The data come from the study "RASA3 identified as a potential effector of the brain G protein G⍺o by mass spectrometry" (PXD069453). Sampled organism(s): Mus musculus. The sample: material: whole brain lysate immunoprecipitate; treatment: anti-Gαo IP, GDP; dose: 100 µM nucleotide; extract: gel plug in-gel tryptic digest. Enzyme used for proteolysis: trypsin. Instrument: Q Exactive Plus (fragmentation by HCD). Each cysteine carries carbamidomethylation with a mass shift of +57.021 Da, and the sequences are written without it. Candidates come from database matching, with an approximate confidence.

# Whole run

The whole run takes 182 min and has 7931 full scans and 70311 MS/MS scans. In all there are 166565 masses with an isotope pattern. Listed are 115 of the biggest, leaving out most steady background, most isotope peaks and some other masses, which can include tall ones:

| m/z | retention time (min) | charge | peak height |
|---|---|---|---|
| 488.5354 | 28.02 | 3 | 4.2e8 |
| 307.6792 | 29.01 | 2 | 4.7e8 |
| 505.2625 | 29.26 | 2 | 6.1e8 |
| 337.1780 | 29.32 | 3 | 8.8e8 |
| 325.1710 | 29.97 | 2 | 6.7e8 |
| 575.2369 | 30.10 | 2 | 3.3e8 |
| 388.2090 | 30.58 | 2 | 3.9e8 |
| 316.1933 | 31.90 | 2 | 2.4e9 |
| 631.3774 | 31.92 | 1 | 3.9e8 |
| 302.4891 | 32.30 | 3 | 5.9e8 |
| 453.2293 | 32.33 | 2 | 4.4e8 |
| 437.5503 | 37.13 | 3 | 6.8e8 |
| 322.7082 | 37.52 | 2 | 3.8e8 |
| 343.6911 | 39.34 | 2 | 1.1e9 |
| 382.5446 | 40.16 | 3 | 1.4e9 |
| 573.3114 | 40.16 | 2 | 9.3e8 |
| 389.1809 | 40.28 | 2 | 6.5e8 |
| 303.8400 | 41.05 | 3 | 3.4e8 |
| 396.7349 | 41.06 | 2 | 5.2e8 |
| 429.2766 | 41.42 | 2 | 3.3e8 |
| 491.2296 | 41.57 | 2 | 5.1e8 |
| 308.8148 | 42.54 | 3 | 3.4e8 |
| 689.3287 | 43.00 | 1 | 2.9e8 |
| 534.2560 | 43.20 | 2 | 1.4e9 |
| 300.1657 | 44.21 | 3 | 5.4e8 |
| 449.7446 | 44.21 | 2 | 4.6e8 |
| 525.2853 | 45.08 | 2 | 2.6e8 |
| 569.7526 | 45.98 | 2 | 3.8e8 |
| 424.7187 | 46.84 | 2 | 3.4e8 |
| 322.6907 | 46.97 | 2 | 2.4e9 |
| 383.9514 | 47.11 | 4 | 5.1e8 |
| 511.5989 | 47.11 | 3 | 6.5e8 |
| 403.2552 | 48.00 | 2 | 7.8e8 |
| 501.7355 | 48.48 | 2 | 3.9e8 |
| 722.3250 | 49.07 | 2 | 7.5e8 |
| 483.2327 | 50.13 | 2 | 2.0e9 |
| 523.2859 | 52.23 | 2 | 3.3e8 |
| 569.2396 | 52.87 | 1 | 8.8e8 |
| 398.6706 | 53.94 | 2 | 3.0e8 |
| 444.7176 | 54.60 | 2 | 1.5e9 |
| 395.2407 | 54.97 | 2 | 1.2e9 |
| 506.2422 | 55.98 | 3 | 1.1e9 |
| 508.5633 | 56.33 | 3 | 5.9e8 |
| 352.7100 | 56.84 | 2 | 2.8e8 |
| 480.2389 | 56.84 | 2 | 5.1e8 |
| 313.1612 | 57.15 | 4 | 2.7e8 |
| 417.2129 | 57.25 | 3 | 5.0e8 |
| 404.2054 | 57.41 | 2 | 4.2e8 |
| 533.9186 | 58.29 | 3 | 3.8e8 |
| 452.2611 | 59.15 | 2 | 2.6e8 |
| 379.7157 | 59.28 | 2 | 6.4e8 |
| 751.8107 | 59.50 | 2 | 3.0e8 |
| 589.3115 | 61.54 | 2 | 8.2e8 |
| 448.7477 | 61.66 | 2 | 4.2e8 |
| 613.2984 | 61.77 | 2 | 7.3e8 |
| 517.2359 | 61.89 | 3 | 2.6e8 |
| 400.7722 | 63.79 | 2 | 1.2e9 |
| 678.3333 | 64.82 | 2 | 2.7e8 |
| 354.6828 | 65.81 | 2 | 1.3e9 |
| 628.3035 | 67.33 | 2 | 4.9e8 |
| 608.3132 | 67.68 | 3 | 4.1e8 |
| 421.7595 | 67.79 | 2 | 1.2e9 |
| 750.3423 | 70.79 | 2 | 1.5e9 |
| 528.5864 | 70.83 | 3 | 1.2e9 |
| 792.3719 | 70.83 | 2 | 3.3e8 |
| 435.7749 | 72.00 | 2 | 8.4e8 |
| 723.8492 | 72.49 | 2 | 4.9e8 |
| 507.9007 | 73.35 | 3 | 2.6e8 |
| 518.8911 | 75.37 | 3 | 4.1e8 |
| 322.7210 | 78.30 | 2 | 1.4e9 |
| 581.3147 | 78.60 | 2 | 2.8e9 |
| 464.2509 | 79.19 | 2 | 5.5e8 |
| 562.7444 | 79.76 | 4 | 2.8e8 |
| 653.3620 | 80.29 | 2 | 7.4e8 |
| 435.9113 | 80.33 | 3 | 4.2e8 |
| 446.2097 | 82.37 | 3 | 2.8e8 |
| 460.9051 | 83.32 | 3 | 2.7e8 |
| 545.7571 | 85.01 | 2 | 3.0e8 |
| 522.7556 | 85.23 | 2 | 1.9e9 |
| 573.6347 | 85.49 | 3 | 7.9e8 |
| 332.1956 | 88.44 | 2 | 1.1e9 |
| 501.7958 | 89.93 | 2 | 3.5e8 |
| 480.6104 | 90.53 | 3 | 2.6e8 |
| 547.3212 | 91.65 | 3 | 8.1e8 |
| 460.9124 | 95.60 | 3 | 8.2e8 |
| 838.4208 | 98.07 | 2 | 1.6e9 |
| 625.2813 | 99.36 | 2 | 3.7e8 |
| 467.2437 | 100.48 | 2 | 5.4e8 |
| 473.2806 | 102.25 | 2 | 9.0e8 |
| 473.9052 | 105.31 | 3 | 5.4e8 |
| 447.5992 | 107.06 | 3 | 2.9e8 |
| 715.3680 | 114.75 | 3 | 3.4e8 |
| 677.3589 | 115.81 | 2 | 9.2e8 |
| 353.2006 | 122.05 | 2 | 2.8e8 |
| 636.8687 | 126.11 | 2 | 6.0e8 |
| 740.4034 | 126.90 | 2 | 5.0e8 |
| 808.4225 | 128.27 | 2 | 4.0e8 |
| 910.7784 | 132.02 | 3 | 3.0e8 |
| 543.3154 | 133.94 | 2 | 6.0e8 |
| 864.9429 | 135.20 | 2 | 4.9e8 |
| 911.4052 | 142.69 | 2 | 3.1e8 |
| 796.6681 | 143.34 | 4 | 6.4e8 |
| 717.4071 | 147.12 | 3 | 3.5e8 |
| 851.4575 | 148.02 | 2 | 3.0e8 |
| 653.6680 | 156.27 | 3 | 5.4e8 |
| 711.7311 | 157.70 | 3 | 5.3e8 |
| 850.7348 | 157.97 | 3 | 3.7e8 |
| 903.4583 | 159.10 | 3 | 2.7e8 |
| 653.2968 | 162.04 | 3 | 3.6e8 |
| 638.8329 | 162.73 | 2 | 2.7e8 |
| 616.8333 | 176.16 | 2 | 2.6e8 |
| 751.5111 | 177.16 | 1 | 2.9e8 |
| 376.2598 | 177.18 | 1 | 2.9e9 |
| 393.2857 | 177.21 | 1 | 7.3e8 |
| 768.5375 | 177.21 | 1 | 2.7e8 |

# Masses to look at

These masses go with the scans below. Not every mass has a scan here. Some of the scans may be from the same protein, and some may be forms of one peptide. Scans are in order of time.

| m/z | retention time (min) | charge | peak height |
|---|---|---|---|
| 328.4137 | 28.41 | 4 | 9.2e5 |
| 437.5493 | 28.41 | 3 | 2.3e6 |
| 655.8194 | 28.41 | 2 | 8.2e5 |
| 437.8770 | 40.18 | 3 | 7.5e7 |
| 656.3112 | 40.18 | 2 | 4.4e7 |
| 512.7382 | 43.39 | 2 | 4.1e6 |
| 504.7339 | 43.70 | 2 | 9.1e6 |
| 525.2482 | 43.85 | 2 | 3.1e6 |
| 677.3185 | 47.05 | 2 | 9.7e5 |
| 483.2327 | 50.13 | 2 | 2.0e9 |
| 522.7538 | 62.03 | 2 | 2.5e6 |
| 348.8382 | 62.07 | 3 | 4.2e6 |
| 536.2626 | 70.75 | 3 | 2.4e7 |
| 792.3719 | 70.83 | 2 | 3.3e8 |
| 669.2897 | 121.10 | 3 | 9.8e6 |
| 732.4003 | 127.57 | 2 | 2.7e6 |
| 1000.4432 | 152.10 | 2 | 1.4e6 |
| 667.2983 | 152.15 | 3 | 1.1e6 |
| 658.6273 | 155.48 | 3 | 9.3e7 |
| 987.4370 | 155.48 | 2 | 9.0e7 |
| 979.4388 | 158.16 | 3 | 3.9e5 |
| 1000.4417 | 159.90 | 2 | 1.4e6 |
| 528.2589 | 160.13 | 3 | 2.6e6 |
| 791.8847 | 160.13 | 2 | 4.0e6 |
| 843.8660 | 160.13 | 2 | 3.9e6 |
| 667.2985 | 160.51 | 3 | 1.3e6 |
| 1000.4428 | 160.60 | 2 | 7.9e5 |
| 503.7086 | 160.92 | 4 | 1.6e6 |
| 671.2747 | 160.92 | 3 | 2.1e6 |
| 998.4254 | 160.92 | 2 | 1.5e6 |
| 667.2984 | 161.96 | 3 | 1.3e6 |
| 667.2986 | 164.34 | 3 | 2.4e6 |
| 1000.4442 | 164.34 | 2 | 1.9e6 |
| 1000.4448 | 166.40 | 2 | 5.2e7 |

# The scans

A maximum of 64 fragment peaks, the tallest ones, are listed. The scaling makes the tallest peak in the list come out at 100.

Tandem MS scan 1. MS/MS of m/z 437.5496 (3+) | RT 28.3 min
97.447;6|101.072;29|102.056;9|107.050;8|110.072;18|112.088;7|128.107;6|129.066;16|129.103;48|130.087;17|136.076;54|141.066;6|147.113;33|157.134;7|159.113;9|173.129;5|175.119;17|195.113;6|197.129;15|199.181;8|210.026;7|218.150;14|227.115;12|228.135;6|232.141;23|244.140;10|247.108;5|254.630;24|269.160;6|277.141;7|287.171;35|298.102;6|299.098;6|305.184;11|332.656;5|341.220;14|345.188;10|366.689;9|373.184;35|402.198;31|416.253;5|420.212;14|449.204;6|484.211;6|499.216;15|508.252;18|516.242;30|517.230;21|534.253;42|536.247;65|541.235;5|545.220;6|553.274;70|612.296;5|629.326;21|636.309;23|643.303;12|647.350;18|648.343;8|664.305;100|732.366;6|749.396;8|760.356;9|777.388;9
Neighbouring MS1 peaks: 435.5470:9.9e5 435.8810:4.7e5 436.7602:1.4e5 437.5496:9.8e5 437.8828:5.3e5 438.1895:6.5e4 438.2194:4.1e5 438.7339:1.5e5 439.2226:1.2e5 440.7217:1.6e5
Marked peaks: 664.305 b5, 536.247 b4, 136.076 Y immonium, 129.103 y1-H2O, 534.253 y5, 287.171 y3-H2O, 373.184 b3, 147.113 y1, 402.198 y4-H2O, 516.242 y5-H2O, 101.072 Q immonium, 636.309 a5, 629.326 y6-H2O, 517.230 y5-NH3, 508.252 a4, 130.087 y1-NH3, 420.212 y4, 218.150 y2, 227.115 b2-NH3, 305.184 y3, 345.188 a3, 244.140 b2, 760.356 b6-NH3, 102.056 E immonium, 777.388 b6, 749.396 a6, 112.088 R-NH3 immonium, 228.135 int. LN, 332.656 b5++
Best hit: SREYQLNDSAK, high, 99%
Protein: Guanine nucleotide-binding protein G(o) subunit alpha (Gnao1, P18872)

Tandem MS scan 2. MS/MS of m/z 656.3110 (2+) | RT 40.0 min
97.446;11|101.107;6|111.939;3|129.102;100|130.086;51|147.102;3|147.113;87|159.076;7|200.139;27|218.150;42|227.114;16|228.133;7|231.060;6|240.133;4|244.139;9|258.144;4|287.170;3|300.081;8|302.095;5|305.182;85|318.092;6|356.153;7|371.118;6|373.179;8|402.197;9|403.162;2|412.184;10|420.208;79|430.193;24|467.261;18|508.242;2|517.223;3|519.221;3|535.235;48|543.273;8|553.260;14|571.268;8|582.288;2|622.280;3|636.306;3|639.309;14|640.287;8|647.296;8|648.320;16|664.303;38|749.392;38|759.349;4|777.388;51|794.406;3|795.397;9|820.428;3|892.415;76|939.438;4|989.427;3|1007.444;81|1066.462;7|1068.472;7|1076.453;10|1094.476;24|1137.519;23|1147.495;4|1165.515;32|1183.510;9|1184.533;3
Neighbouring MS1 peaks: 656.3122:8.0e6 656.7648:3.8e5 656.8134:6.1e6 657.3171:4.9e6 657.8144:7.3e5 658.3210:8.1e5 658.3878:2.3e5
Compared with scan 1, the neutral mass is about 0.98 Da heavier. Recurring here: scan 1's b2, b3, b5, b6, y1, y2, y3 and y4. Moved by the same mass: that scan's y5 to 535.235.
Marked peaks: 129.102 y1-H2O, 147.113 y1, 305.182 y3, 1007.444 b8, 420.208 y4, 892.415 b7, 777.388 b6, 130.086 y1-NH3, 535.235 y5, 218.150 y2, 664.303 b5, 749.392 a6, 1165.515 b10, 200.139 y2-H2O, 1094.476 b9, 1137.519 a10, 648.320 y6, 227.114 b2-NH3, 244.139 b2, 402.197 y4-H2O, 300.081 int. N[Deamidated]DS-H2O, 373.179 b3, 159.076 int. SA, 356.153 b3-NH3, 101.107 K immonium, 231.060 int. N[Deamidated]D, 318.092 int. N[Deamidated]DS, 759.349 y7-NH3, 939.438 y8, 1147.495 b10-H2O, 519.221 b4-NH3, 517.223 y5-H2O, 636.306 a5, 989.427 b8-H2O, 287.170 y3-H2O
Best hit: SREYQLN[Deamidated]DSAK, high, 99%
Protein: Guanine nucleotide-binding protein G(o) subunit alpha (Gnao1, P18872)

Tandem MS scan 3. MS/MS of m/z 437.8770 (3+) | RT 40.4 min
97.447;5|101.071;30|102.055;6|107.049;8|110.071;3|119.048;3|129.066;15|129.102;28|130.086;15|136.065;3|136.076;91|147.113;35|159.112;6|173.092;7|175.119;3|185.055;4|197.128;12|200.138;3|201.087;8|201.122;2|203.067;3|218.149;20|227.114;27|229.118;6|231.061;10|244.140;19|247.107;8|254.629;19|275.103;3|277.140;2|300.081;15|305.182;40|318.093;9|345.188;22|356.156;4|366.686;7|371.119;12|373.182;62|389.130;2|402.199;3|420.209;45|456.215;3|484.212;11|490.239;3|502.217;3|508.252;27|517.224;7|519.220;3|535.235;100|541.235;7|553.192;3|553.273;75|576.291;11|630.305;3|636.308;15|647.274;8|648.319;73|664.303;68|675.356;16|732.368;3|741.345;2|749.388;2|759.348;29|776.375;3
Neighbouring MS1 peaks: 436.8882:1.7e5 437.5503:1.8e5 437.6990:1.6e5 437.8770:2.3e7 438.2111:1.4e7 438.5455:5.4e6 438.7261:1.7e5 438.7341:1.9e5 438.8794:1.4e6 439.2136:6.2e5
Same neutral mass as scan 2, at another charge and at about the same time. Shared peaks include that scan's b3, b5, y1, y2, y3, y4, y5 and y6.
Marked peaks: 535.235 y5, 136.076 Y immonium, 648.319 y6, 664.303 b5, 373.182 b3, 420.209 y4, 305.182 y3, 147.113 y1, 101.071 Q immonium, 759.348 y7-NH3, 129.102 y1-H2O, 227.114 b2-NH3, 345.188 a3, 218.149 y2, 244.140 b2, 130.086 y1-NH3, 300.081 int. N[Deamidated]DS-H2O, 636.308 a5, 231.061 int. N[Deamidated]D, 318.093 int. N[Deamidated]DS, 647.274 b5-NH3, 517.224 y5-H2O, 102.055 E immonium, 229.118 int. LN[Deamidated], 185.055 int. DS-H2O, 356.156 b3-NH3, 203.067 int. DS, 200.138 y2-H2O, 776.375 y7, 630.305 y6-H2O, 519.220 b4-NH3, 402.199 y4-H2O, 201.122 y2-NH3, 389.130 int. N[Deamidated]DSA
Best hit: SREYQLN[Deamidated]DSAK, high, 99%
Protein: Guanine nucleotide-binding protein G(o) subunit alpha (Gnao1, P18872)

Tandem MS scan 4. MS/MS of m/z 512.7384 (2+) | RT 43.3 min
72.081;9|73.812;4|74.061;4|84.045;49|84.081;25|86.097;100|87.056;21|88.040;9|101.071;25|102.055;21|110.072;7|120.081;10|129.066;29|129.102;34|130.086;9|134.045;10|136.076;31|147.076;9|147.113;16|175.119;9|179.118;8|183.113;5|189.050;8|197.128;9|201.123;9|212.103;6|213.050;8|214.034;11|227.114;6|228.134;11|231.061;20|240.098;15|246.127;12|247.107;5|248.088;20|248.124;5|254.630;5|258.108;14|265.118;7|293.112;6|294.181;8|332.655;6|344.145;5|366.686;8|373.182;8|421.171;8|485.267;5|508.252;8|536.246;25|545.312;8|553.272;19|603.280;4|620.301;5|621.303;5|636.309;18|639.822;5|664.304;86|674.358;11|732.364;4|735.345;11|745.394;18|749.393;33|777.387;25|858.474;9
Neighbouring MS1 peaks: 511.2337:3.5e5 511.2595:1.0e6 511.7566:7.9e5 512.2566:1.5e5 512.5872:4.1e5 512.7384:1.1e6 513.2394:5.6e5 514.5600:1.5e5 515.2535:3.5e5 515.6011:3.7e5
Compared with scan 1, this peptide measures about 286.16 Da lighter. Shared peaks include that scan's b3, b4, b5, b5++ and b6. Shifted by that mass: that scan's y4 to 134.045 (y1 here), y5 to 248.088 (y2 here).
Marked peaks: 86.097 L/I immonium, 664.304 b5, 84.045 E-H2O immonium, 749.393 a6, 136.076 Y immonium, 777.387 b6, 101.071 Q immonium, 536.246 b4, 87.056 N immonium, 102.055 E immonium, 248.088 y2, 231.061 y2-NH3, 636.309 a5, 134.045 y1, 88.040 D immonium, 421.171 int. EYQ, 508.252 a4, 373.182 b3, 227.114 b2-NH3, 332.655 b5++, 344.145 y3-NH3
Best hit: SREYQLND, high, 98%
Protein: Guanine nucleotide-binding protein G(o) subunit alpha (Gnao1, P18872) (or a close relative)

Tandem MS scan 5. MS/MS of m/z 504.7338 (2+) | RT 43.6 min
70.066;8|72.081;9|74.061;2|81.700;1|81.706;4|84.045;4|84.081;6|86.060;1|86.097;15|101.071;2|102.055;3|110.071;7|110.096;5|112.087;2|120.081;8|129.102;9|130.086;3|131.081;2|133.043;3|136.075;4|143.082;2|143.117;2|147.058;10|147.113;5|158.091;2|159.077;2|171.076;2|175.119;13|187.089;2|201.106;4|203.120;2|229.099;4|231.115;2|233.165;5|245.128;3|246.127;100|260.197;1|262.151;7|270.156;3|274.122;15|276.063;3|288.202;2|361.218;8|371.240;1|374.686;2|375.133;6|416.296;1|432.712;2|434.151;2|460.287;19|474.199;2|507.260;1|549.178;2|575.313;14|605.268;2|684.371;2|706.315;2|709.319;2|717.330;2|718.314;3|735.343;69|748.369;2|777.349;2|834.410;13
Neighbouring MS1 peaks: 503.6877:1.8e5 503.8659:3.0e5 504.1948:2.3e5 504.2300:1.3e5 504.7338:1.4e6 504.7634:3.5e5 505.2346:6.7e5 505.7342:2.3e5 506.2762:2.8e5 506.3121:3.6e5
Marked peaks: 246.127 a2, 735.343 y6, 460.287 y4, 274.122 b2, 575.313 y5, 175.119 y1, 834.410 y7, 147.058 a1, 72.081 V immonium, 361.218 y3, 262.151 y2, 375.133 int. VCD, 276.063 int. CD, 133.043 C(cam) immonium, 718.314 y6-NH3, 717.330 y6-H2O, 158.091 y1-NH3, 434.151 b3, 474.199 int. VCDV, 112.087 R-NH3 immonium, 549.178 b4
Best hit: [Carbamyl]-MVCDVVSR, fairly high, 85%
Protein: Guanine nucleotide-binding protein G(o) subunit alpha (Gnao1, P18872)

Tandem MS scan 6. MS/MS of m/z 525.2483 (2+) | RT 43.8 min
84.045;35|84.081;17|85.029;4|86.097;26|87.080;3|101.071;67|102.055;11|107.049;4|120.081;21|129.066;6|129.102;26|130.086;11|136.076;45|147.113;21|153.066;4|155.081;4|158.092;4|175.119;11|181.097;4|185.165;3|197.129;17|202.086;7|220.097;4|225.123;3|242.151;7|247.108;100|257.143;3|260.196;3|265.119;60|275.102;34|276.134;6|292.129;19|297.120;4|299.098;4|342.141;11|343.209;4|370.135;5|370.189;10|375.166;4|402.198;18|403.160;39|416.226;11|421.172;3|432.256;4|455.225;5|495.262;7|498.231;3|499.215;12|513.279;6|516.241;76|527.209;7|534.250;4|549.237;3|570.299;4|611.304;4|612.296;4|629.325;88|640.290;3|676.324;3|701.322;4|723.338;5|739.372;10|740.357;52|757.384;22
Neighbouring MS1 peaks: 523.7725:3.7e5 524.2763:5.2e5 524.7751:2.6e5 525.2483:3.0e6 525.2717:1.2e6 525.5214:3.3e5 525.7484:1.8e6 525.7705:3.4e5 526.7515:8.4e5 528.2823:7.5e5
Marked peaks: 629.325 y6, 516.241 y5, 101.071 Q immonium, 265.119 a2, 740.357 y7-NH3, 136.076 Y immonium, 403.160 b3-H2O, 84.045 E-H2O immonium, 275.102 b2-H2O, 129.102 y1-H2O, 86.097 L/I immonium, 757.384 y7, 147.113 y1, 292.129 int. YQ, 402.198 y4, 84.081 K-NH3 immonium, 499.215 y5-NH3, 130.086 y1-NH3, 102.055 a1, 739.372 y7-H2O, 370.189 y7-H2O++, 242.151 int. QL, 370.135 int. ND[Dehydrated]SA, 612.296 y6-NH3, 299.098 int. ND[Dehydrated]S, 534.250 b4, 421.172 b3, 498.231 y5-H2O
Best hit: EYQLND[Dehydrated]SAK, medium, 70%; alternatively EYQLNDS[Dehydrated]AK, very low, 20%
Protein: Guanine nucleotide-binding protein G(o) subunit alpha (Gnao1, P18872)

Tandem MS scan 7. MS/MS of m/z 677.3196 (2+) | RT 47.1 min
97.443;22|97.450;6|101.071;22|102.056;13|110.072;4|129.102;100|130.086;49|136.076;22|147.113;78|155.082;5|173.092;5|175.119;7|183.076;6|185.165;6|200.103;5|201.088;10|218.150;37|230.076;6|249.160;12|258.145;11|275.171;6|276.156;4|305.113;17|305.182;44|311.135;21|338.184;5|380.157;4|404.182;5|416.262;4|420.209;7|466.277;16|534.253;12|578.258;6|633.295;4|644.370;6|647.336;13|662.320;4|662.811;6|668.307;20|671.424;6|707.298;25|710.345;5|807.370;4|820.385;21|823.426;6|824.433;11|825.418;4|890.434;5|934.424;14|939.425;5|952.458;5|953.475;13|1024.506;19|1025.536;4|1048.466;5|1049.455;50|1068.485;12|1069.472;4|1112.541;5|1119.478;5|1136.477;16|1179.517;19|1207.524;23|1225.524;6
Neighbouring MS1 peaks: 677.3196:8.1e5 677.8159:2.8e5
Relative to scan 1, this peptide measures about 43.00 Da heavier. The peaks in common include scan 1's y1, y2, y3, y4 and y5. Moved by the same mass: that scan's b5 to 707.298, b6 to 820.385.
Marked peaks: 129.102 y1-H2O, 147.113 y1, 1049.455 b8, 130.086 y1-NH3, 305.182 y3, 218.150 y2, 707.298 b5, 1207.524 b10, 101.071 Q immonium, 136.076 Y immonium, 820.385 b6, 668.307 p-H2O++, 1136.477 b9, 934.424 b7, 102.056 E immonium, 647.336 y6, 534.253 y5, 420.209 y4, 230.076 int. ND, 1119.478 b9-NH3
Best hit: [Carbamyl]-SREYQLNDSAK, medium, 65%
Protein: Guanine nucleotide-binding protein G(o) subunit alpha (Gnao1, P18872), if the peptide is right

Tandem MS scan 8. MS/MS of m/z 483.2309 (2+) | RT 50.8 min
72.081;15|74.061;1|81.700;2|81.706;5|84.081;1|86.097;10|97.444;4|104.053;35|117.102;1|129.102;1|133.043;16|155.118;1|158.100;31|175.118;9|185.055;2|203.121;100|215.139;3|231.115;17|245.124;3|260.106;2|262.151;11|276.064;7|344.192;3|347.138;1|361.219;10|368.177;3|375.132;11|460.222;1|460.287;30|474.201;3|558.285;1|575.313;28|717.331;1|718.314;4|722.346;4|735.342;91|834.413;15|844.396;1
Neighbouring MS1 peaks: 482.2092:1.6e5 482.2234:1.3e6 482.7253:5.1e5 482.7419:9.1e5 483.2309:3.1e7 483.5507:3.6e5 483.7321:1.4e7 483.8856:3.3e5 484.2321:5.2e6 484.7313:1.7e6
Relative to scan 5, the neutral mass is about 43.01 Da lighter. Recurring here: that scan's y1, y2, y3, y4, y5, y6 and y7. Shifted by that mass: scan 5's b2 to 231.115.
Marked peaks: 203.121 a2, 735.342 y6, 104.053 M immonium, 460.287 y4, 575.313 y5, 231.115 b2, 133.043 C(cam) immonium, 72.081 V immonium, 834.413 y7, 375.132 int. VCD, 262.151 y2, 361.219 y3, 175.118 y1, 276.064 int. CD, 718.314 y6-NH3, 245.124 y2-NH3, 344.192 y3-NH3, 474.201 int. VCDV, 368.177 y6++, 260.106 int. VC, 558.285 y5-NH3, 717.331 y6-H2O
Best hit: MVCDVVSR, high, 99%
Protein: Guanine nucleotide-binding protein G(o) subunit alpha (Gnao1, P18872)

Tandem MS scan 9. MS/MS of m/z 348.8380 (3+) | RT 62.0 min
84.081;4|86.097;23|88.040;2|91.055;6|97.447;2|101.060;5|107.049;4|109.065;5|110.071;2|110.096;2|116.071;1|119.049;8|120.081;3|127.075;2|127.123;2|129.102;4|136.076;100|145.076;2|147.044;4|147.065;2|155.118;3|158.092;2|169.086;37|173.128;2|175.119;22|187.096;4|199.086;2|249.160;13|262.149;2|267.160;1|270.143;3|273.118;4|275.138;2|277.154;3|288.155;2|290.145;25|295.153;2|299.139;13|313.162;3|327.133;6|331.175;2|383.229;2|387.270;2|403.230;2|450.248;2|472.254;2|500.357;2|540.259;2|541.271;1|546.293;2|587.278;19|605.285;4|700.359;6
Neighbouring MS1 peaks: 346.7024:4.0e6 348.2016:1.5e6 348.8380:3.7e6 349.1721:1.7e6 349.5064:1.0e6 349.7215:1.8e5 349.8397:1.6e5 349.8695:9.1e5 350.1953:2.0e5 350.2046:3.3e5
Marked peaks: 136.076 Y immonium, 290.145 y2, 86.097 L/I immonium, 175.119 y1, 587.278 y5-H2O, 299.139 a2, 249.160 int. YL-CO, 700.359 y6-H2O, 327.133 b2, 273.118 y2-NH3, 605.285 y5, 277.154 int. YL, 88.040 D immonium, 158.092 y1-NH3, 403.230 y3, 472.254 y4-H2O
Best hit: YYLDSLDR, fairly high, 95%
Protein: Guanine nucleotide-binding protein G(o) subunit alpha (Gnao1, P18872)

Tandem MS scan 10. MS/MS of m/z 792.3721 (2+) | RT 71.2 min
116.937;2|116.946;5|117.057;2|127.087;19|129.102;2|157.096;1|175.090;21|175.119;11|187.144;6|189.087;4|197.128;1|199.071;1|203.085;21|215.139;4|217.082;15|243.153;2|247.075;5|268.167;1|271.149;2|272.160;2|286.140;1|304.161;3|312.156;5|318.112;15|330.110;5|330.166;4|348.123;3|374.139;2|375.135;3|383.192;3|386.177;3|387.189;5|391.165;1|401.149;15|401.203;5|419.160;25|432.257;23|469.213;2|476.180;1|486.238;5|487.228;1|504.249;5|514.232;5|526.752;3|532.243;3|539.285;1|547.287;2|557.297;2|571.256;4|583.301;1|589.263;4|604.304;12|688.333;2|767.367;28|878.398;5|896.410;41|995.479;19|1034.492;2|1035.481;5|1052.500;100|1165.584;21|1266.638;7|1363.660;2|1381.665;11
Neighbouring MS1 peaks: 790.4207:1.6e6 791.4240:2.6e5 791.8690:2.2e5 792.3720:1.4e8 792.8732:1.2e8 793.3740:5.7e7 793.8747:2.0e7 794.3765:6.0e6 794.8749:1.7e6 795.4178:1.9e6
Marked peaks: 1052.500 y9, 896.410 y7, 767.367 y6, 419.160 b4, 432.257 y3, 175.090 a2, 203.085 b2, 1165.584 y10, 995.479 y8, 217.082 int. DT, 401.149 b4-H2O, 318.112 b3, 604.304 y5, 1381.665 y12, 175.119 y1, 1266.638 y11, 187.144 int. TL-CO, 504.249 a5, 878.398 y7-H2O, 247.075 int. MD, 330.110 int. MDT-H2O, 312.156 int. DTL-H2O, 514.232 b5-H2O, 1035.481 y9-NH3, 387.189 int. DTLG, 589.263 b6, 215.139 int. TL, 571.256 b6-H2O, 189.087 int. DT-CO, 330.166 int. DTL, 348.123 int. MDT, 526.752 y9++, 304.161 y2, 532.243 b5, 272.160 int. TLG, 129.102 int. GV-CO, 547.287 y4, 1363.660 y12-H2O, 1034.492 y9-H2O, 688.333 b7, 197.128 int. TL-H2O, 583.301 y10++, 391.165 a4, 199.071 int. DT-H2O, 286.140 int. GVE, 157.096 int. GV
Best hit: AMDTLGVEYGDKER, high, 99%
Protein: Guanine nucleotide-binding protein G(o) subunit alpha (Gnao1, P18872)

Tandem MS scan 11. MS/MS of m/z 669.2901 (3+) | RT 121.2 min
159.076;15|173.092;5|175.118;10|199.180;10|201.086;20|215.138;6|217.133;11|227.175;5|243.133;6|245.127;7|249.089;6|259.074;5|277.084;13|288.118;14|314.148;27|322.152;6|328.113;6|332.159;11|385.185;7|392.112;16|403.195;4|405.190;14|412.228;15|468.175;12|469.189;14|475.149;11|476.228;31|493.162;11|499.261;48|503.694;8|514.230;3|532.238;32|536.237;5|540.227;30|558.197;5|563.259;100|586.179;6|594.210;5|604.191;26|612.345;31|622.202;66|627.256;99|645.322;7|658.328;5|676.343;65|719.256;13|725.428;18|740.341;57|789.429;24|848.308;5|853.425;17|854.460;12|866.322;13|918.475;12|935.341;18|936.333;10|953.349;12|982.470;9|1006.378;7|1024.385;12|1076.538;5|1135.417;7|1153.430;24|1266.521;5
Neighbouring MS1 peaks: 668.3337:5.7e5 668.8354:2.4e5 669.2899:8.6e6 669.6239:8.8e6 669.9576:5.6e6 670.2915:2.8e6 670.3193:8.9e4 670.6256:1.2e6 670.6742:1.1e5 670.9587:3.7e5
Marked peaks: 627.256 y5, 622.202 b5, 740.341 y6, 532.238 int. PFSAE, 540.227 y4, 314.148 int. PFS-H2O, 604.191 b5-H2O, 1153.430 b10, 201.086 int. AE, 935.341 b8-H2O, 853.425 y7, 392.112 b3, 159.076 int. SA, 288.118 int. SAE, 469.189 y3, 277.084 b2, 719.256 b6, 866.322 b7, 1024.385 b9, 953.349 b8, 217.133 int. PF-CO, 332.159 int. PFS, 493.162 b4, 475.149 b4-H2O, 175.118 y1, 199.180 int. LL-CO, 982.470 y8, 1006.378 b9-H2O, 1135.417 b10-H2O, 645.322 int. PFSAEL, 245.127 int. PF, 328.113 b3-CH4SO, 249.089 a2, 215.138 int. EL-CO, 243.133 int. EL, 173.092 int. AE-CO, 259.074 b2-H2O, 227.175 int. LL, 594.210 a5, 848.308 b7-H2O, 1266.521 b11, 403.195 int. PFSA
Best hit: M[Oxidation]EDTEPFSAELLSAMM[Dioxidation]R, low, 50%; alternatively M[Oxidation]EDTEPFSAELLSAM[Dioxidation]MR, low, 40%
Protein: Guanine nucleotide-binding protein G(o) subunit alpha (Gnao1, P18872)

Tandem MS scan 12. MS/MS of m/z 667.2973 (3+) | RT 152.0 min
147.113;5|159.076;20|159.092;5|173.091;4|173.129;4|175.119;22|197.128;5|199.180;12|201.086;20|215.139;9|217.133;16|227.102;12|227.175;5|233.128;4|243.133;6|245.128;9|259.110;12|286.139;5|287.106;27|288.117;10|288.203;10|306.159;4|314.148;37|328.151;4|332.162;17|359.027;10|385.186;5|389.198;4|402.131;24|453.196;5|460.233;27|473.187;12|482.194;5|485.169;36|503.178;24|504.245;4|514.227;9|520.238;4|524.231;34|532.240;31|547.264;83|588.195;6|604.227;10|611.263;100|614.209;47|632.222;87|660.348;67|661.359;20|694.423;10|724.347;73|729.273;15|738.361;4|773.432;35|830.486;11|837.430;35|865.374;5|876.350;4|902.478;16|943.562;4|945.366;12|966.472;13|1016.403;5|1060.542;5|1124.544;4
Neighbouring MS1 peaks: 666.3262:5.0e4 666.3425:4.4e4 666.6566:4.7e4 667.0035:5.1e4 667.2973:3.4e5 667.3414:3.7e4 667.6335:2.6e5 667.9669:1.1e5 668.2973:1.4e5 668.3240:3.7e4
Marked peaks: 611.263 y5, 632.222 b5, 547.264 y5-CH4SO, 724.347 y6, 660.348 y6-CH4SO, 614.209 b5-H2O, 314.148 int. PFS-H2O, 485.169 b4-H2O, 837.430 y7, 773.432 y7-CH4SO, 524.231 y4, 532.240 int. PFSAE, 287.106 b2, 460.233 y4-CH4SO, 402.131 b3, 503.178 b4, 175.119 y1, 159.076 int. SA, 201.086 int. AE, 332.162 int. PFS, 902.478 y8-CH4SO, 217.133 int. PF-CO, 729.273 b6, 966.472 y8, 199.180 int. LL-CO, 227.102 y3++, 945.366 b8-H2O, 259.110 a2, 288.117 int. SAE, 604.227 a5, 245.128 int. PF, 215.139 int. EL-CO, 243.133 int. EL, 227.175 int. LL, 1016.403 b9-H2O, 453.196 y3, 1060.542 y10-CH4SO, 876.350 b7, 328.151 int. TEP, 306.159 y2, 1124.544 y10, 173.091 int. AE-CO, 389.198 y3-CH4SO
Best hit: [Delta:H(2)C(2)]-MEDTEPFSAELLSAM[Oxidation]MR, fairly high, 85%; alternatively [Delta:H(2)C(2)]-MEDTEPFSAELLSAMM[Oxidation]R, very low, 5%
Protein: Guanine nucleotide-binding protein G(o) subunit alpha (Gnao1, P18872)

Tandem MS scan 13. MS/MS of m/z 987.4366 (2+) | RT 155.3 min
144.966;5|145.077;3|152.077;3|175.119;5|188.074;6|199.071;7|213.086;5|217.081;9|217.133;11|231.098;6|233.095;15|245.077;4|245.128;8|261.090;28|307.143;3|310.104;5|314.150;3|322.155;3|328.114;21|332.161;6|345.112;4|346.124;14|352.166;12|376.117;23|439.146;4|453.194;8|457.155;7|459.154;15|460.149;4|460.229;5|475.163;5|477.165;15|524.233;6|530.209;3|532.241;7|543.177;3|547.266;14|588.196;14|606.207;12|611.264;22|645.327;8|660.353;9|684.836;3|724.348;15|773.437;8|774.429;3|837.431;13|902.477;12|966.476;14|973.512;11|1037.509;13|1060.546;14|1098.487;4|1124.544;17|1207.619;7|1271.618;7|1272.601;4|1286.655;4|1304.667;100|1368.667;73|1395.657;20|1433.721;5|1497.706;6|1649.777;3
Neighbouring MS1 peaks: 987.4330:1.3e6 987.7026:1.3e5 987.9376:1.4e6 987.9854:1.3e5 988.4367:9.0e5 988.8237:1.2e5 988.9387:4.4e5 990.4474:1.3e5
Against scan 12, this peptide measures about 26.01 Da lighter. The peaks in common include that scan's y1, y3, y4, y5, y6, y7, y8 and y10. Moved by the same mass: scan 12's b2 to 261.090, b3 to 376.117, b4 to 477.165, b5 to 606.207.
Marked peaks: 1304.667 y12-CH4SO, 1368.667 y12, 261.090 b2, 376.117 b3, 611.264 y5, 328.114 int. EDT-H2O, 1124.544 y10, 724.348 y6, 459.154 b4-H2O, 233.095 a2, 477.165 b4, 966.476 y8, 346.124 int. EDT, 1060.546 y10-CH4SO, 588.196 b5-H2O, 547.266 y5-CH4SO, 837.431 y7, 1037.509 y9, 606.207 b5, 902.477 y8-CH4SO, 217.133 int. PF-CO, 973.512 y9-CH4SO, 217.081 int. DT, 660.353 y6-CH4SO, 773.437 y7-CH4SO, 245.128 int. PF, 645.327 int. PFSAEL, 453.194 y3, 1271.618 y11, 1207.619 y11-CH4SO, 532.241 int. PFSAE, 199.071 int. DT-H2O, 332.161 int. PFS, 524.233 y4, 231.098 int. TE, 1497.706 y13, 175.119 y1, 475.163 int. EDTE, 213.086 int. TE-H2O, 245.077 int. ED, 684.836 y12++, 1649.777 y15-CH4SO, 314.150 int. PFS-H2O, 322.155 y2
Best hit: MEDTEPFSAELLSAMM[Oxidation]R, fairly high, 90%; alternatively MEDTEPFSAELLSAM[Oxidation]MR, very low, 5%
Protein: Guanine nucleotide-binding protein G(o) subunit alpha (Gnao1, P18872)

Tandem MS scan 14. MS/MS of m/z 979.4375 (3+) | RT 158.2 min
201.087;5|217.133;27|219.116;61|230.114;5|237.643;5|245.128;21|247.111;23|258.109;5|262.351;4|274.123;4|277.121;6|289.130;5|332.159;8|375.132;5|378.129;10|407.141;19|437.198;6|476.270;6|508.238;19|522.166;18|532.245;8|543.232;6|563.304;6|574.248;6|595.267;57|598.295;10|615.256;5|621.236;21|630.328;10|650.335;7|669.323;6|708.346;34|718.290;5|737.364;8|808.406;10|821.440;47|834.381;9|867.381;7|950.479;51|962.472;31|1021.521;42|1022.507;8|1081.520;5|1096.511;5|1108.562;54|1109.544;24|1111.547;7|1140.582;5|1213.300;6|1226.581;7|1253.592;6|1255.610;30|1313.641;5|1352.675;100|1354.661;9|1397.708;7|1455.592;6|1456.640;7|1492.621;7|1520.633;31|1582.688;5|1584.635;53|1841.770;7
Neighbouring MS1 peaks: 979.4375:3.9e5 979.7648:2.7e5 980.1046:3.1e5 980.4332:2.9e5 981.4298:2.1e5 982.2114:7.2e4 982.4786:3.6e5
Marked peaks: 1352.675 y12, 219.116 a2, 595.267 y5, 1108.562 y10, 1584.635 b13, 950.479 y8, 821.440 y7, 1021.521 y9, 708.346 y6, 1520.633 b13-CH4SO, 1255.610 y11, 217.133 int. PF-CO, 247.111 b2, 621.236 b5, 245.128 int. PF, 407.141 b3, 508.238 y4, 522.166 b4, 332.159 int. PFS, 1455.592 b12, 437.198 y3, 375.132 int. VCD, 289.130 y2-NH3, 201.087 int. AE
Best hit: M[Oxidation]VCDVVSRM[Oxidation]EDTEPFSAELLSAMMR, high, 99%
Protein: Guanine nucleotide-binding protein G(o) subunit alpha (Gnao1, P18872)

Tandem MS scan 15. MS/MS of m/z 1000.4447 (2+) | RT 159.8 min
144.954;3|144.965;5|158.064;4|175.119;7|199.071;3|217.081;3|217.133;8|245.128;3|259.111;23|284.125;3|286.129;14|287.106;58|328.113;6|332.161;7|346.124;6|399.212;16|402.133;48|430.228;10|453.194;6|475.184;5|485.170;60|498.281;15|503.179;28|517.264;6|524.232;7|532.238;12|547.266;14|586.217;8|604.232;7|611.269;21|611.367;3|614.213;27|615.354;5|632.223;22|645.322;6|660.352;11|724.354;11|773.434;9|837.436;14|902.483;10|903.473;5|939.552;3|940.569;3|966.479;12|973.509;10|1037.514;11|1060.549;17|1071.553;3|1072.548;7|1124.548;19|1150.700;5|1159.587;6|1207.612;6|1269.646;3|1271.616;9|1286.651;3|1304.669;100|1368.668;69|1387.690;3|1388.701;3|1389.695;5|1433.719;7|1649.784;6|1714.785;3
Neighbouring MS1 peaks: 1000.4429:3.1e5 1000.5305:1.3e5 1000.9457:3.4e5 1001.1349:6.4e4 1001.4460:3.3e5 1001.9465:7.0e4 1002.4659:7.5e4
Marked peaks: 1304.669 y12-CH4SO, 1368.668 y12, 485.170 b4-H2O, 287.106 b2, 402.133 b3, 503.179 b4, 614.213 b5-H2O, 259.111 a2, 632.223 b5, 611.269 y5, 1124.548 y10, 1060.549 y10-CH4SO, 837.436 y7, 547.266 y5-CH4SO, 532.238 int. PFSAE, 966.479 y8, 1037.514 y9, 724.354 y6, 660.352 y6-CH4SO, 902.483 y8-CH4SO, 1271.616 y11, 773.434 y7-CH4SO, 217.133 int. PF-CO, 175.119 y1, 524.232 y4, 332.161 int. PFS, 604.232 a5, 1433.719 y13-CH4SO, 1649.784 y15-CH4SO, 346.124 int. EDT, 1207.612 y11-CH4SO, 645.322 int. PFSAEL, 328.113 int. EDT-H2O, 453.194 y3, 475.184 a4, 158.064 b1, 245.128 int. PF, 217.081 int. DT, 199.071 int. DT-H2O
Best hit: [Delta:H(2)C(2)]-MEDTEPFSAELLSAMM[Oxidation]R, low, 50%; alternatively [Delta:H(2)C(2)]-MEDTEPFSAELLSAM[Oxidation]MR, low, 40%
Protein: Guanine nucleotide-binding protein G(o) subunit alpha (Gnao1, P18872)

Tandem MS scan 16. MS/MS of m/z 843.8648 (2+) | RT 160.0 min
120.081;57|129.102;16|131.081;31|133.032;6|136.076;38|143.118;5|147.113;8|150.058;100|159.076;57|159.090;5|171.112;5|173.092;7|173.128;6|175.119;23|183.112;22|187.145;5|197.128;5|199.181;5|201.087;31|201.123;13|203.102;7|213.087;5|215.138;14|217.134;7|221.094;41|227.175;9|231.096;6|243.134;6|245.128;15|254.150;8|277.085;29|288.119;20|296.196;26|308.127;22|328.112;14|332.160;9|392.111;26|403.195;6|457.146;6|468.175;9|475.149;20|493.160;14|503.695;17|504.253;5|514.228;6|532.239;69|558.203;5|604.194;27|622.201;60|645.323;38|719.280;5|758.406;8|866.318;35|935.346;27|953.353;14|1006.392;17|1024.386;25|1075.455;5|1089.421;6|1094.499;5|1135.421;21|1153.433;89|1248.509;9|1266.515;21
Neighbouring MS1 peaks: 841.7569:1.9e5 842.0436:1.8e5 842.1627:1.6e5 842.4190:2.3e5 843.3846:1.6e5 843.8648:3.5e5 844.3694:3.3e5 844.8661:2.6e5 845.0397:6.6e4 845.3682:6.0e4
Marked peaks: 150.058 y1, 1153.433 b10, 532.239 int. PFSAE, 622.201 b5, 159.076 int. SA, 120.081 F immonium, 221.094 y2, 645.323 y6-H2O, 866.318 b7, 201.087 int. AE, 131.081 int. SA-CO, 277.085 b2, 604.194 b5-H2O, 935.346 b8-H2O, 392.111 b3, 1024.386 b9, 308.127 y3, 183.112 int. LS-H2O, 1135.421 b10-H2O, 1266.515 b11, 288.119 int. SAE, 475.149 b4-H2O, 245.128 int. PF, 493.160 b4, 328.112 b3-CH4SO, 953.353 b8, 215.138 int. EL-CO, 201.123 int. LS, 1248.509 b11-H2O, 332.160 int. PFS, 227.175 int. LL, 217.134 int. PF-CO, 203.102 int. TE-CO, 173.092 int. AE-CO, 403.195 y4-H2O, 173.128 int. LS-CO, 231.096 int. TE, 243.134 int. EL, 213.087 b2-CH4SO, 558.203 b5-CH4SO, 199.181 int. LL-CO
Best hit: M[Oxidation]EDTEPFSAELLSAM, high, 99%
Protein: Guanine nucleotide-binding protein G(o) subunit alpha (Gnao1, P18872)

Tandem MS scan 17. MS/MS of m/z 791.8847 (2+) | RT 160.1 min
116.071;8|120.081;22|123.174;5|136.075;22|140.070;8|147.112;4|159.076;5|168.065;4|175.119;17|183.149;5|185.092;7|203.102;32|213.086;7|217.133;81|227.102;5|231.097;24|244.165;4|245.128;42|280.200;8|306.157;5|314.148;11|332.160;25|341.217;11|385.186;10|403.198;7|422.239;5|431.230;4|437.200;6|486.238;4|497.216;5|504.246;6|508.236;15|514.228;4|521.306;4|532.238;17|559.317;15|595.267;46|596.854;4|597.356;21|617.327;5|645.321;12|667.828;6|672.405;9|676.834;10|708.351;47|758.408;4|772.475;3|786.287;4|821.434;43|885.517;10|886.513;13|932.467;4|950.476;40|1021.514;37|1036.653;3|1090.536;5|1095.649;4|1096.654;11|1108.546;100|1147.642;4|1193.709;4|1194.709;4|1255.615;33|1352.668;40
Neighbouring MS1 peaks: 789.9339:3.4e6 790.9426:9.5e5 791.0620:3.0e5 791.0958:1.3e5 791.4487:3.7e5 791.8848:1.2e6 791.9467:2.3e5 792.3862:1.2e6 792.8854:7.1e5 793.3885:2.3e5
Against scan 14, the neutral mass is about 1353.54 Da lighter. Recurring here: that scan's y5, y6, y7, y8, y9, y10, y11 and y12. Moved by the same mass: scan 14's b13 to 231.097 (b2 here).
Marked peaks: 1108.546 y10, 217.133 int. PF-CO, 708.351 y6, 595.267 y5, 821.434 y7, 245.128 int. PF, 950.476 y8, 1352.668 y12, 1021.514 y9, 1255.615 y11, 203.102 a2, 332.160 int. PFS, 231.097 b2, 120.081 F immonium, 175.119 y1, 532.238 int. PFSAE, 508.236 y4, 645.321 int. PFSAEL, 314.148 int. PFS-H2O, 676.834 y12++, 403.198 int. PFSA, 213.086 b2-H2O, 667.828 y12-H2O++, 437.200 y3, 306.157 y2, 1090.536 y10-H2O, 227.102 int. EP, 159.076 int. SA, 932.467 y8-H2O
Best hit: TEPFSAELLSAMMR, high, 99%
Protein: Guanine nucleotide-binding protein G(o) subunit alpha (Gnao1, P18872)

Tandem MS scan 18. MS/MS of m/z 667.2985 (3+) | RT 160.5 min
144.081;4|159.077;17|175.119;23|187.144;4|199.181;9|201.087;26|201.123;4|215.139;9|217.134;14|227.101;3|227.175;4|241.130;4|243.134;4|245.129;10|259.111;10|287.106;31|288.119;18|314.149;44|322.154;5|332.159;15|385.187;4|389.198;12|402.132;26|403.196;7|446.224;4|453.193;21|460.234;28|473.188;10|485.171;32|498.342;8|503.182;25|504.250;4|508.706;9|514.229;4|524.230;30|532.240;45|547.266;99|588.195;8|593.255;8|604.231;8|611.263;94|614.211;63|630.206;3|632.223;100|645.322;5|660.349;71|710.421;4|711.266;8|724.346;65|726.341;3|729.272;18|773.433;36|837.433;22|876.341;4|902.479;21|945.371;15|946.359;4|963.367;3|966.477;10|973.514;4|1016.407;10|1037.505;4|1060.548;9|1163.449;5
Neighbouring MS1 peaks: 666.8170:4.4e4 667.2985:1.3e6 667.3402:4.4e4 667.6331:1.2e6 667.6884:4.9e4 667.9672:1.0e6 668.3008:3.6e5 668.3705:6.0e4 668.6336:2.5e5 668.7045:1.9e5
The same precursor as scan 12, but 8 min later. A modification may sit on another residue here, which would move the fragments between the two sites. The peaks in common include scan 12's y1, y3, y3++, y4, y5, y6, y7 and y8.
Marked peaks: 632.223 b5, 547.266 y5-CH4SO, 611.263 y5, 660.349 y6-CH4SO, 724.346 y6, 614.211 b5-H2O, 532.240 int. PFSAE, 314.149 int. PFS-H2O, 773.433 y7-CH4SO, 485.171 b4-H2O, 287.106 b2, 524.230 y4, 460.234 y4-CH4SO, 201.087 int. AE, 402.132 b3, 503.182 b4, 175.119 y1, 837.433 y7, 902.479 y8-CH4SO, 453.193 y3, 729.272 b6, 288.119 int. SAE, 159.077 int. SA, 332.159 int. PFS, 945.371 b8-H2O, 217.134 int. PF-CO, 389.198 y3-CH4SO, 1016.407 b9-H2O, 245.129 int. PF, 259.111 a2, 966.477 y8, 215.139 int. EL-CO, 199.181 int. LL-CO, 1060.548 y10-CH4SO, 711.266 b6-H2O, 604.231 a5, 593.255 y5-H2O, 403.196 int. PFSA, 1163.449 b10, 322.154 y2, 645.322 int. PFSAEL, 876.341 b7, 243.134 int. EL, 973.514 y9-CH4SO, 201.123 int. LS, 227.175 int. LL, 1037.505 y9, 227.101 y3++, 963.367 b8
Best hit: [Delta:H(2)C(2)]-MEDTEPFSAELLSAMM[Oxidation]R, fairly high, 85%
Protein: Guanine nucleotide-binding protein G(o) subunit alpha (Gnao1, P18872)

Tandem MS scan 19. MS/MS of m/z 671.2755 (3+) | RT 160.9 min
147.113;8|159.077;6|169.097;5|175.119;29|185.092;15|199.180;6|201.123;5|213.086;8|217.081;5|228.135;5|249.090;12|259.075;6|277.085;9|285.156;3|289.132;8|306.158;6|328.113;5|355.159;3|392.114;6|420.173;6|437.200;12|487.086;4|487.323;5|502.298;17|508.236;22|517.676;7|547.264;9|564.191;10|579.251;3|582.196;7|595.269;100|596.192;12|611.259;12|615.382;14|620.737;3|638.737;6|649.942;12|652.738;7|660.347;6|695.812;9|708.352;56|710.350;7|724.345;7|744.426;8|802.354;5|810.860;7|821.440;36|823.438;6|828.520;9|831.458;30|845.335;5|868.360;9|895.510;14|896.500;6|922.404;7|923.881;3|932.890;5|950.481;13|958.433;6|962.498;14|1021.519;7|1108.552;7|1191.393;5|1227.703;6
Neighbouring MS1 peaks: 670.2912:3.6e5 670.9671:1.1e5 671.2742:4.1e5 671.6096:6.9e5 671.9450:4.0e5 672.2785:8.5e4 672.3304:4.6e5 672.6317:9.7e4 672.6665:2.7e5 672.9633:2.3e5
Compared with scan 16, the neutral mass is about 325.09 Da heavier. Recurring here: scan 16's b2 and b3. Moved by the same mass: that scan's b7 to 1191.393 (b10 here).
Marked peaks: 595.269 y5, 708.352 y6, 821.440 y7, 175.119 y1, 508.236 y4, 950.481 y8, 649.942 p-CH4SO+++, 437.200 y3, 249.090 a2, 868.360 y15++, 277.085 b2, 213.086 b2-CH4SO, 289.132 y2-NH3, 1108.552 y10, 810.860 y14++, 1021.519 y9, 159.077 int. SA, 420.173 y3-NH3, 306.158 y2, 392.114 b3, 259.075 b2-H2O, 932.890 y16++, 201.123 int. LS, 328.113 b3-CH4SO, 802.354 y14-NH3++, 1191.393 b10, 217.081 int. DT, 923.881 y16-H2O++, 579.251 y15+++
Best hit: M[Oxidation]EDTEPFSAELLSAMMR plus a calcium ion in place of two protons (+37.947 Da), site not determined, fairly high, 90%
Protein: Guanine nucleotide-binding protein G(o) subunit alpha (Gnao1, P18872)

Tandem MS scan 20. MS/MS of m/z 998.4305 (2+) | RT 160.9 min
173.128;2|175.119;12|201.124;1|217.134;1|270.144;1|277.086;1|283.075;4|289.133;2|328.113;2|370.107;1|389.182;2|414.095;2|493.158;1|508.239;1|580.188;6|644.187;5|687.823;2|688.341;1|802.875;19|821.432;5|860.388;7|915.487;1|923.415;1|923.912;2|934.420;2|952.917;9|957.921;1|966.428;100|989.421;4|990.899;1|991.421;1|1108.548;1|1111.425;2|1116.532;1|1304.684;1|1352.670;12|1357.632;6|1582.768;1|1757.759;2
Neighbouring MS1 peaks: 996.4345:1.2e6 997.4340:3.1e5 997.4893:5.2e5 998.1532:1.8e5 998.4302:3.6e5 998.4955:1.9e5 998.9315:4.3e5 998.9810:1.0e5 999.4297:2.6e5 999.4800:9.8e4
Marked peaks: 966.428 p-CH4SO++, 175.119 y1, 1352.670 y12, 860.388 y15++, 580.188 b5-CH4SO, 644.187 b5, 821.432 y7, 989.421 p-H2O++, 1111.425 b10-CH4SO, 414.095 b3, 289.133 y2-NH3, 1108.548 y10, 1582.768 y14, 508.239 y4, 277.086 b2
Best hit: M[Oxidation]EDTEPFSAELLSAMMR, carrying a sodium ion in place of a proton (+21.982 Da) at an undetermined site, low, 40%
Protein: Guanine nucleotide-binding protein G(o) subunit alpha (Gnao1, P18872), if the peptide is right

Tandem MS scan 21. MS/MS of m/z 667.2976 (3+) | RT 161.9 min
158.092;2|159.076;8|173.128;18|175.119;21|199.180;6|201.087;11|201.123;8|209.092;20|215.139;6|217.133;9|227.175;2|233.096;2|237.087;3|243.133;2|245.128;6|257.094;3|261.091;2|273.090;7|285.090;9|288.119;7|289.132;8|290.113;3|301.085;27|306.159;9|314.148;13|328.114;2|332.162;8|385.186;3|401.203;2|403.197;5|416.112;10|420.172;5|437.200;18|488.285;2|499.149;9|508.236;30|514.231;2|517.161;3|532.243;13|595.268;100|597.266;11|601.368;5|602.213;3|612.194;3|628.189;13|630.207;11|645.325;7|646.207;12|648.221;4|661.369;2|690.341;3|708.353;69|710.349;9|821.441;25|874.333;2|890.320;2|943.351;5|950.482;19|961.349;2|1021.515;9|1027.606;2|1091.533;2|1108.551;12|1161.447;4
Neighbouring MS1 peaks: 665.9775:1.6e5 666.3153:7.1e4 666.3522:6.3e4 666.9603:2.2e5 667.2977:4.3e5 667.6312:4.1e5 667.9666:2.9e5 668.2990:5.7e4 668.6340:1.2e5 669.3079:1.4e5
Against scan 17, the neutral mass is about 417.12 Da heavier. Shared peaks include scan 17's y3, y4, y5, y6, y7, y8, y9 and y10. Shifted by that mass: that scan's b2 to 648.221 (b5 here).
Marked peaks: 595.268 y5, 708.353 y6, 508.236 y4, 821.441 y7, 175.119 y1, 950.482 y8, 173.128 int. LS-CO, 437.200 y3, 314.148 int. PFS-H2O, 532.243 int. PFSAE, 1108.551 y10, 630.207 b5-H2O, 201.087 int. AE, 217.133 int. PF-CO, 285.090 b2-H2O, 306.159 y2, 1021.515 y9, 289.132 y2-NH3, 159.076 int. SA, 332.162 int. PFS, 201.123 int. LS, 288.119 int. SAE, 645.325 int. PFSAEL, 245.128 int. PF, 215.139 int. EL-CO, 199.180 int. LL-CO, 403.197 int. PFSA, 420.172 y3-NH3, 1161.447 b10-H2O, 648.221 b5, 690.341 y6-H2O, 158.092 y1-NH3, 227.175 int. LL, 874.333 b7-H2O, 401.203 int. SAEL, 243.133 int. EL
Best hit: [Acetyl]-MEDTEPFSAELLSAMMR, low, 60%
Protein: Guanine nucleotide-binding protein G(o) subunit alpha (Gnao1, P18872), if the peptide is right

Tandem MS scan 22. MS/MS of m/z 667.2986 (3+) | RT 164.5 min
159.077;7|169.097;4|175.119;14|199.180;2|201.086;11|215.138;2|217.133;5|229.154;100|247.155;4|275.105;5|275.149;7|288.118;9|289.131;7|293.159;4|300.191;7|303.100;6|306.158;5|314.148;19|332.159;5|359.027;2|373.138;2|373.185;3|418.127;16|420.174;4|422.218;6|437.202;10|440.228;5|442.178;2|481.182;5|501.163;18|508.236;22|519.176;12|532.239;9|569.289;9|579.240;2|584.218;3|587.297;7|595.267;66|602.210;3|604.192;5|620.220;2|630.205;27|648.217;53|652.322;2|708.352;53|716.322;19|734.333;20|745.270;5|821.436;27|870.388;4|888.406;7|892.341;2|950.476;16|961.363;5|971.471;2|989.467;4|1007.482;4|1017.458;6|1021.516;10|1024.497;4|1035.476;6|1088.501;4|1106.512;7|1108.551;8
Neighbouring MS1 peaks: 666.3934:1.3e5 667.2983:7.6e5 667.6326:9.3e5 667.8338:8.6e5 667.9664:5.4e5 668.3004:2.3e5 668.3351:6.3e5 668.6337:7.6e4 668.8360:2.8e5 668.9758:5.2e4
Relative to scan 19, this peptide measures about 11.93 Da lighter. The peaks in common include scan 19's y3, y4, y5, y6, y7, y8, y9 and y10.
Marked peaks: 595.267 y5, 648.217 b5, 708.352 y6, 630.205 b5-H2O, 821.436 y7, 508.236 y4, 314.148 int. PFS-H2O, 501.163 b4-H2O, 418.127 b3, 950.476 y8, 175.119 y1, 519.176 b4, 201.086 int. AE, 1021.516 y9, 437.202 y3, 532.239 int. PFSAE, 288.118 int. SAE, 1108.551 y10, 289.131 y2-NH3, 159.077 int. SA, 303.100 b2, 306.158 y2, 332.159 int. PFS, 961.363 b8-H2O, 275.105 a2, 745.270 b6, 420.174 y3-NH3, 584.218 b5-CH4SO, 892.341 b7, 620.220 a5
Best hit: [Delta:H(2)C(2)]-M[Oxidation]EDTEPFSAELLSAMMR, fairly high, 90%
Protein: Guanine nucleotide-binding protein G(o) subunit alpha (Gnao1, P18872)

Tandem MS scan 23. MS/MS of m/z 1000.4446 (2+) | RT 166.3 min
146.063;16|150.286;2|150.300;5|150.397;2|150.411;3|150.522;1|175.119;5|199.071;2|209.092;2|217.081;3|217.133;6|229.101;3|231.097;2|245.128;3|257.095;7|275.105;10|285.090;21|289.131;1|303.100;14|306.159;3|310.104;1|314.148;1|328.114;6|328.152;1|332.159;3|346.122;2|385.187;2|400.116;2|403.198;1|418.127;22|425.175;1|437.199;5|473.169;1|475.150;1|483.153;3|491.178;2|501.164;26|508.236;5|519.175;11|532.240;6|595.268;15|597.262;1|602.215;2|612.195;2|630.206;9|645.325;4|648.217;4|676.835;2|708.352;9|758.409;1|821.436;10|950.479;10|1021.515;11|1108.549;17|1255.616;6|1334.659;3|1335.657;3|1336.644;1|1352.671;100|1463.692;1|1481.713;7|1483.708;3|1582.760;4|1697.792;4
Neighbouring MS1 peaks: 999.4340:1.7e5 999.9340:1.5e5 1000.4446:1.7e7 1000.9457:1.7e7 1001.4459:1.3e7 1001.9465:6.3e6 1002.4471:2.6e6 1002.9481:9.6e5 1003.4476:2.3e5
The same neutral mass as scan 22, at another charge, but 2 min later. Shared peaks include scan 22's y3, y4, y5, y6, y7, y8, y9 and y10.
Marked peaks: 1352.671 y12, 501.164 b4-H2O, 418.127 b3, 285.090 b2-H2O, 1108.549 y10, 146.063 a1, 595.268 y5, 303.100 b2, 1021.515 y9, 519.175 b4, 950.479 y8, 821.436 y7, 275.105 a2, 630.206 b5-H2O, 708.352 y6, 1481.713 y13, 328.114 int. EDT-H2O, 532.240 int. PFSAE, 217.133 int. PF-CO, 1255.616 y11, 175.119 y1, 508.236 y4, 437.199 y3, 1582.760 y14, 648.217 b5, 1697.792 y15, 645.325 int. PFSAEL, 217.081 int. DT, 245.128 int. PF, 1335.657 y12-H2O isotope, 1334.659 y12-H2O, 332.159 int. PFS, 306.159 y2, 346.122 int. EDT, 400.116 b3-H2O, 491.178 a4, 231.097 int. TE, 676.835 y12++, 199.071 int. DT-H2O, 314.148 int. PFS-H2O, 1463.692 y13-H2O, 403.198 int. PFSA, 328.152 int. TEP, 289.131 y2-NH3
Best hit: [Delta:H(2)C(2)]-M[Oxidation]EDTEPFSAELLSAMMR, medium, 80%
Protein: Guanine nucleotide-binding protein G(o) subunit alpha (Gnao1, P18872), if the peptide is right

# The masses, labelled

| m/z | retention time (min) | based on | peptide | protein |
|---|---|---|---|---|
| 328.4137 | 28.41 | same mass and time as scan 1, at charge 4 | SREYQLNDSAK | Gnao1 |
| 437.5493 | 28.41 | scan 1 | SREYQLNDSAK | Gnao1 |
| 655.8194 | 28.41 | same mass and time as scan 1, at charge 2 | SREYQLNDSAK | Gnao1 |
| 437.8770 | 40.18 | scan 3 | SREYQLN[Deamidated]DSAK | Gnao1 |
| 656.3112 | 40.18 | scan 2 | SREYQLN[Deamidated]DSAK | Gnao1 |
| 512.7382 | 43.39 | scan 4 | SREYQLND | Gnao1 (or a close relative) |
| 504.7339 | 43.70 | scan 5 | [Carbamyl]-MVCDVVSR | Gnao1 |
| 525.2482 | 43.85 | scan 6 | EYQLND[Dehydrated]SAK (site uncertain) | Gnao1 |
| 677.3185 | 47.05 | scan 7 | [Carbamyl]-SREYQLNDSAK (uncertain) | Gnao1, if the peptide is right |
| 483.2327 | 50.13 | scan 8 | MVCDVVSR | Gnao1 |
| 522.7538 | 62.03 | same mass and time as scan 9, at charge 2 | YYLDSLDR | Gnao1 |
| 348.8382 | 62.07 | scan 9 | YYLDSLDR | Gnao1 |
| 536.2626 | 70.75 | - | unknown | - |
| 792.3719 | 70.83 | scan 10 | AMDTLGVEYGDKER | Gnao1 |
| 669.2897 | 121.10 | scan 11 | M[Oxidation]EDTEPFSAELLSAMM[Dioxidation]R (site uncertain) | Gnao1 |
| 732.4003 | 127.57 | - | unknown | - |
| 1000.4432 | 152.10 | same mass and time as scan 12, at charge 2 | [Delta:H(2)C(2)]-MEDTEPFSAELLSAM[Oxidation]MR (site uncertain) | Gnao1 |
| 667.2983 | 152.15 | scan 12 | [Delta:H(2)C(2)]-MEDTEPFSAELLSAM[Oxidation]MR (site uncertain) | Gnao1 |
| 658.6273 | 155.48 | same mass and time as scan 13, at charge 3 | MEDTEPFSAELLSAMM[Oxidation]R (site uncertain) | Gnao1 |
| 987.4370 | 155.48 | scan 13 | MEDTEPFSAELLSAMM[Oxidation]R (site uncertain) | Gnao1 |
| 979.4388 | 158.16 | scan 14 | M[Oxidation]VCDVVSRM[Oxidation]EDTEPFSAELLSAMMR | Gnao1 |
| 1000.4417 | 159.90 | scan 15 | [Delta:H(2)C(2)]-MEDTEPFSAELLSAMM[Oxidation]R (site uncertain) | Gnao1 |
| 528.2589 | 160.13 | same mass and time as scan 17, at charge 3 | TEPFSAELLSAMMR | Gnao1 |
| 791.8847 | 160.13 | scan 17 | TEPFSAELLSAMMR | Gnao1 |
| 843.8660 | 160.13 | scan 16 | M[Oxidation]EDTEPFSAELLSAM | Gnao1 |
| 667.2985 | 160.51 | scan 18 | [Delta:H(2)C(2)]-MEDTEPFSAELLSAMM[Oxidation]R | Gnao1 |
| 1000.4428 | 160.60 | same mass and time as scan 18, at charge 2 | [Delta:H(2)C(2)]-MEDTEPFSAELLSAMM[Oxidation]R | Gnao1 |
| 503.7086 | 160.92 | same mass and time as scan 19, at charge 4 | M[Oxidation]EDTEPFSAELLSAMMR with a calcium ion in place of two protons (+37.947 Da) (unlocalised) | Gnao1 |
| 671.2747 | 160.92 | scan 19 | M[Oxidation]EDTEPFSAELLSAMMR + a calcium ion in place of two protons (+37.947 Da) (site open) | Gnao1 |
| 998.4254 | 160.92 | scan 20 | M[Oxidation]EDTEPFSAELLSAMMR with a sodium ion in place of a proton (+21.982 Da); the site is not settled (only a guess) | Gnao1, if the peptide is right |
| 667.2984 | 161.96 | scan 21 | [Acetyl]-MEDTEPFSAELLSAMMR (uncertain) | Gnao1, if the peptide is right |
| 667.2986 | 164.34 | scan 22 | [Delta:H(2)C(2)]-M[Oxidation]EDTEPFSAELLSAMMR | Gnao1 |
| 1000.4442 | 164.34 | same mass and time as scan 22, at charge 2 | [Delta:H(2)C(2)]-M[Oxidation]EDTEPFSAELLSAMMR | Gnao1 |
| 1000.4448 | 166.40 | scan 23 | [Delta:H(2)C(2)]-M[Oxidation]EDTEPFSAELLSAMMR (uncertain) | Gnao1, if the peptide is right |

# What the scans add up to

- Scans 1, 2, 3, 4, 5, 6, 8, 9, 10, 11, 12, 13, 14, 15, 16, 17, 18, 19 and 22: 10 peptides of Guanine nucleotide-binding protein G(o) subunit alpha (Gnao1, P18872). These scans cover residues 87-100, 106-130 and 144-162 of its 354 residues. 1 of the peptides could also come from a close relative. Scans 7, 20, 21 and 23 may belong here too.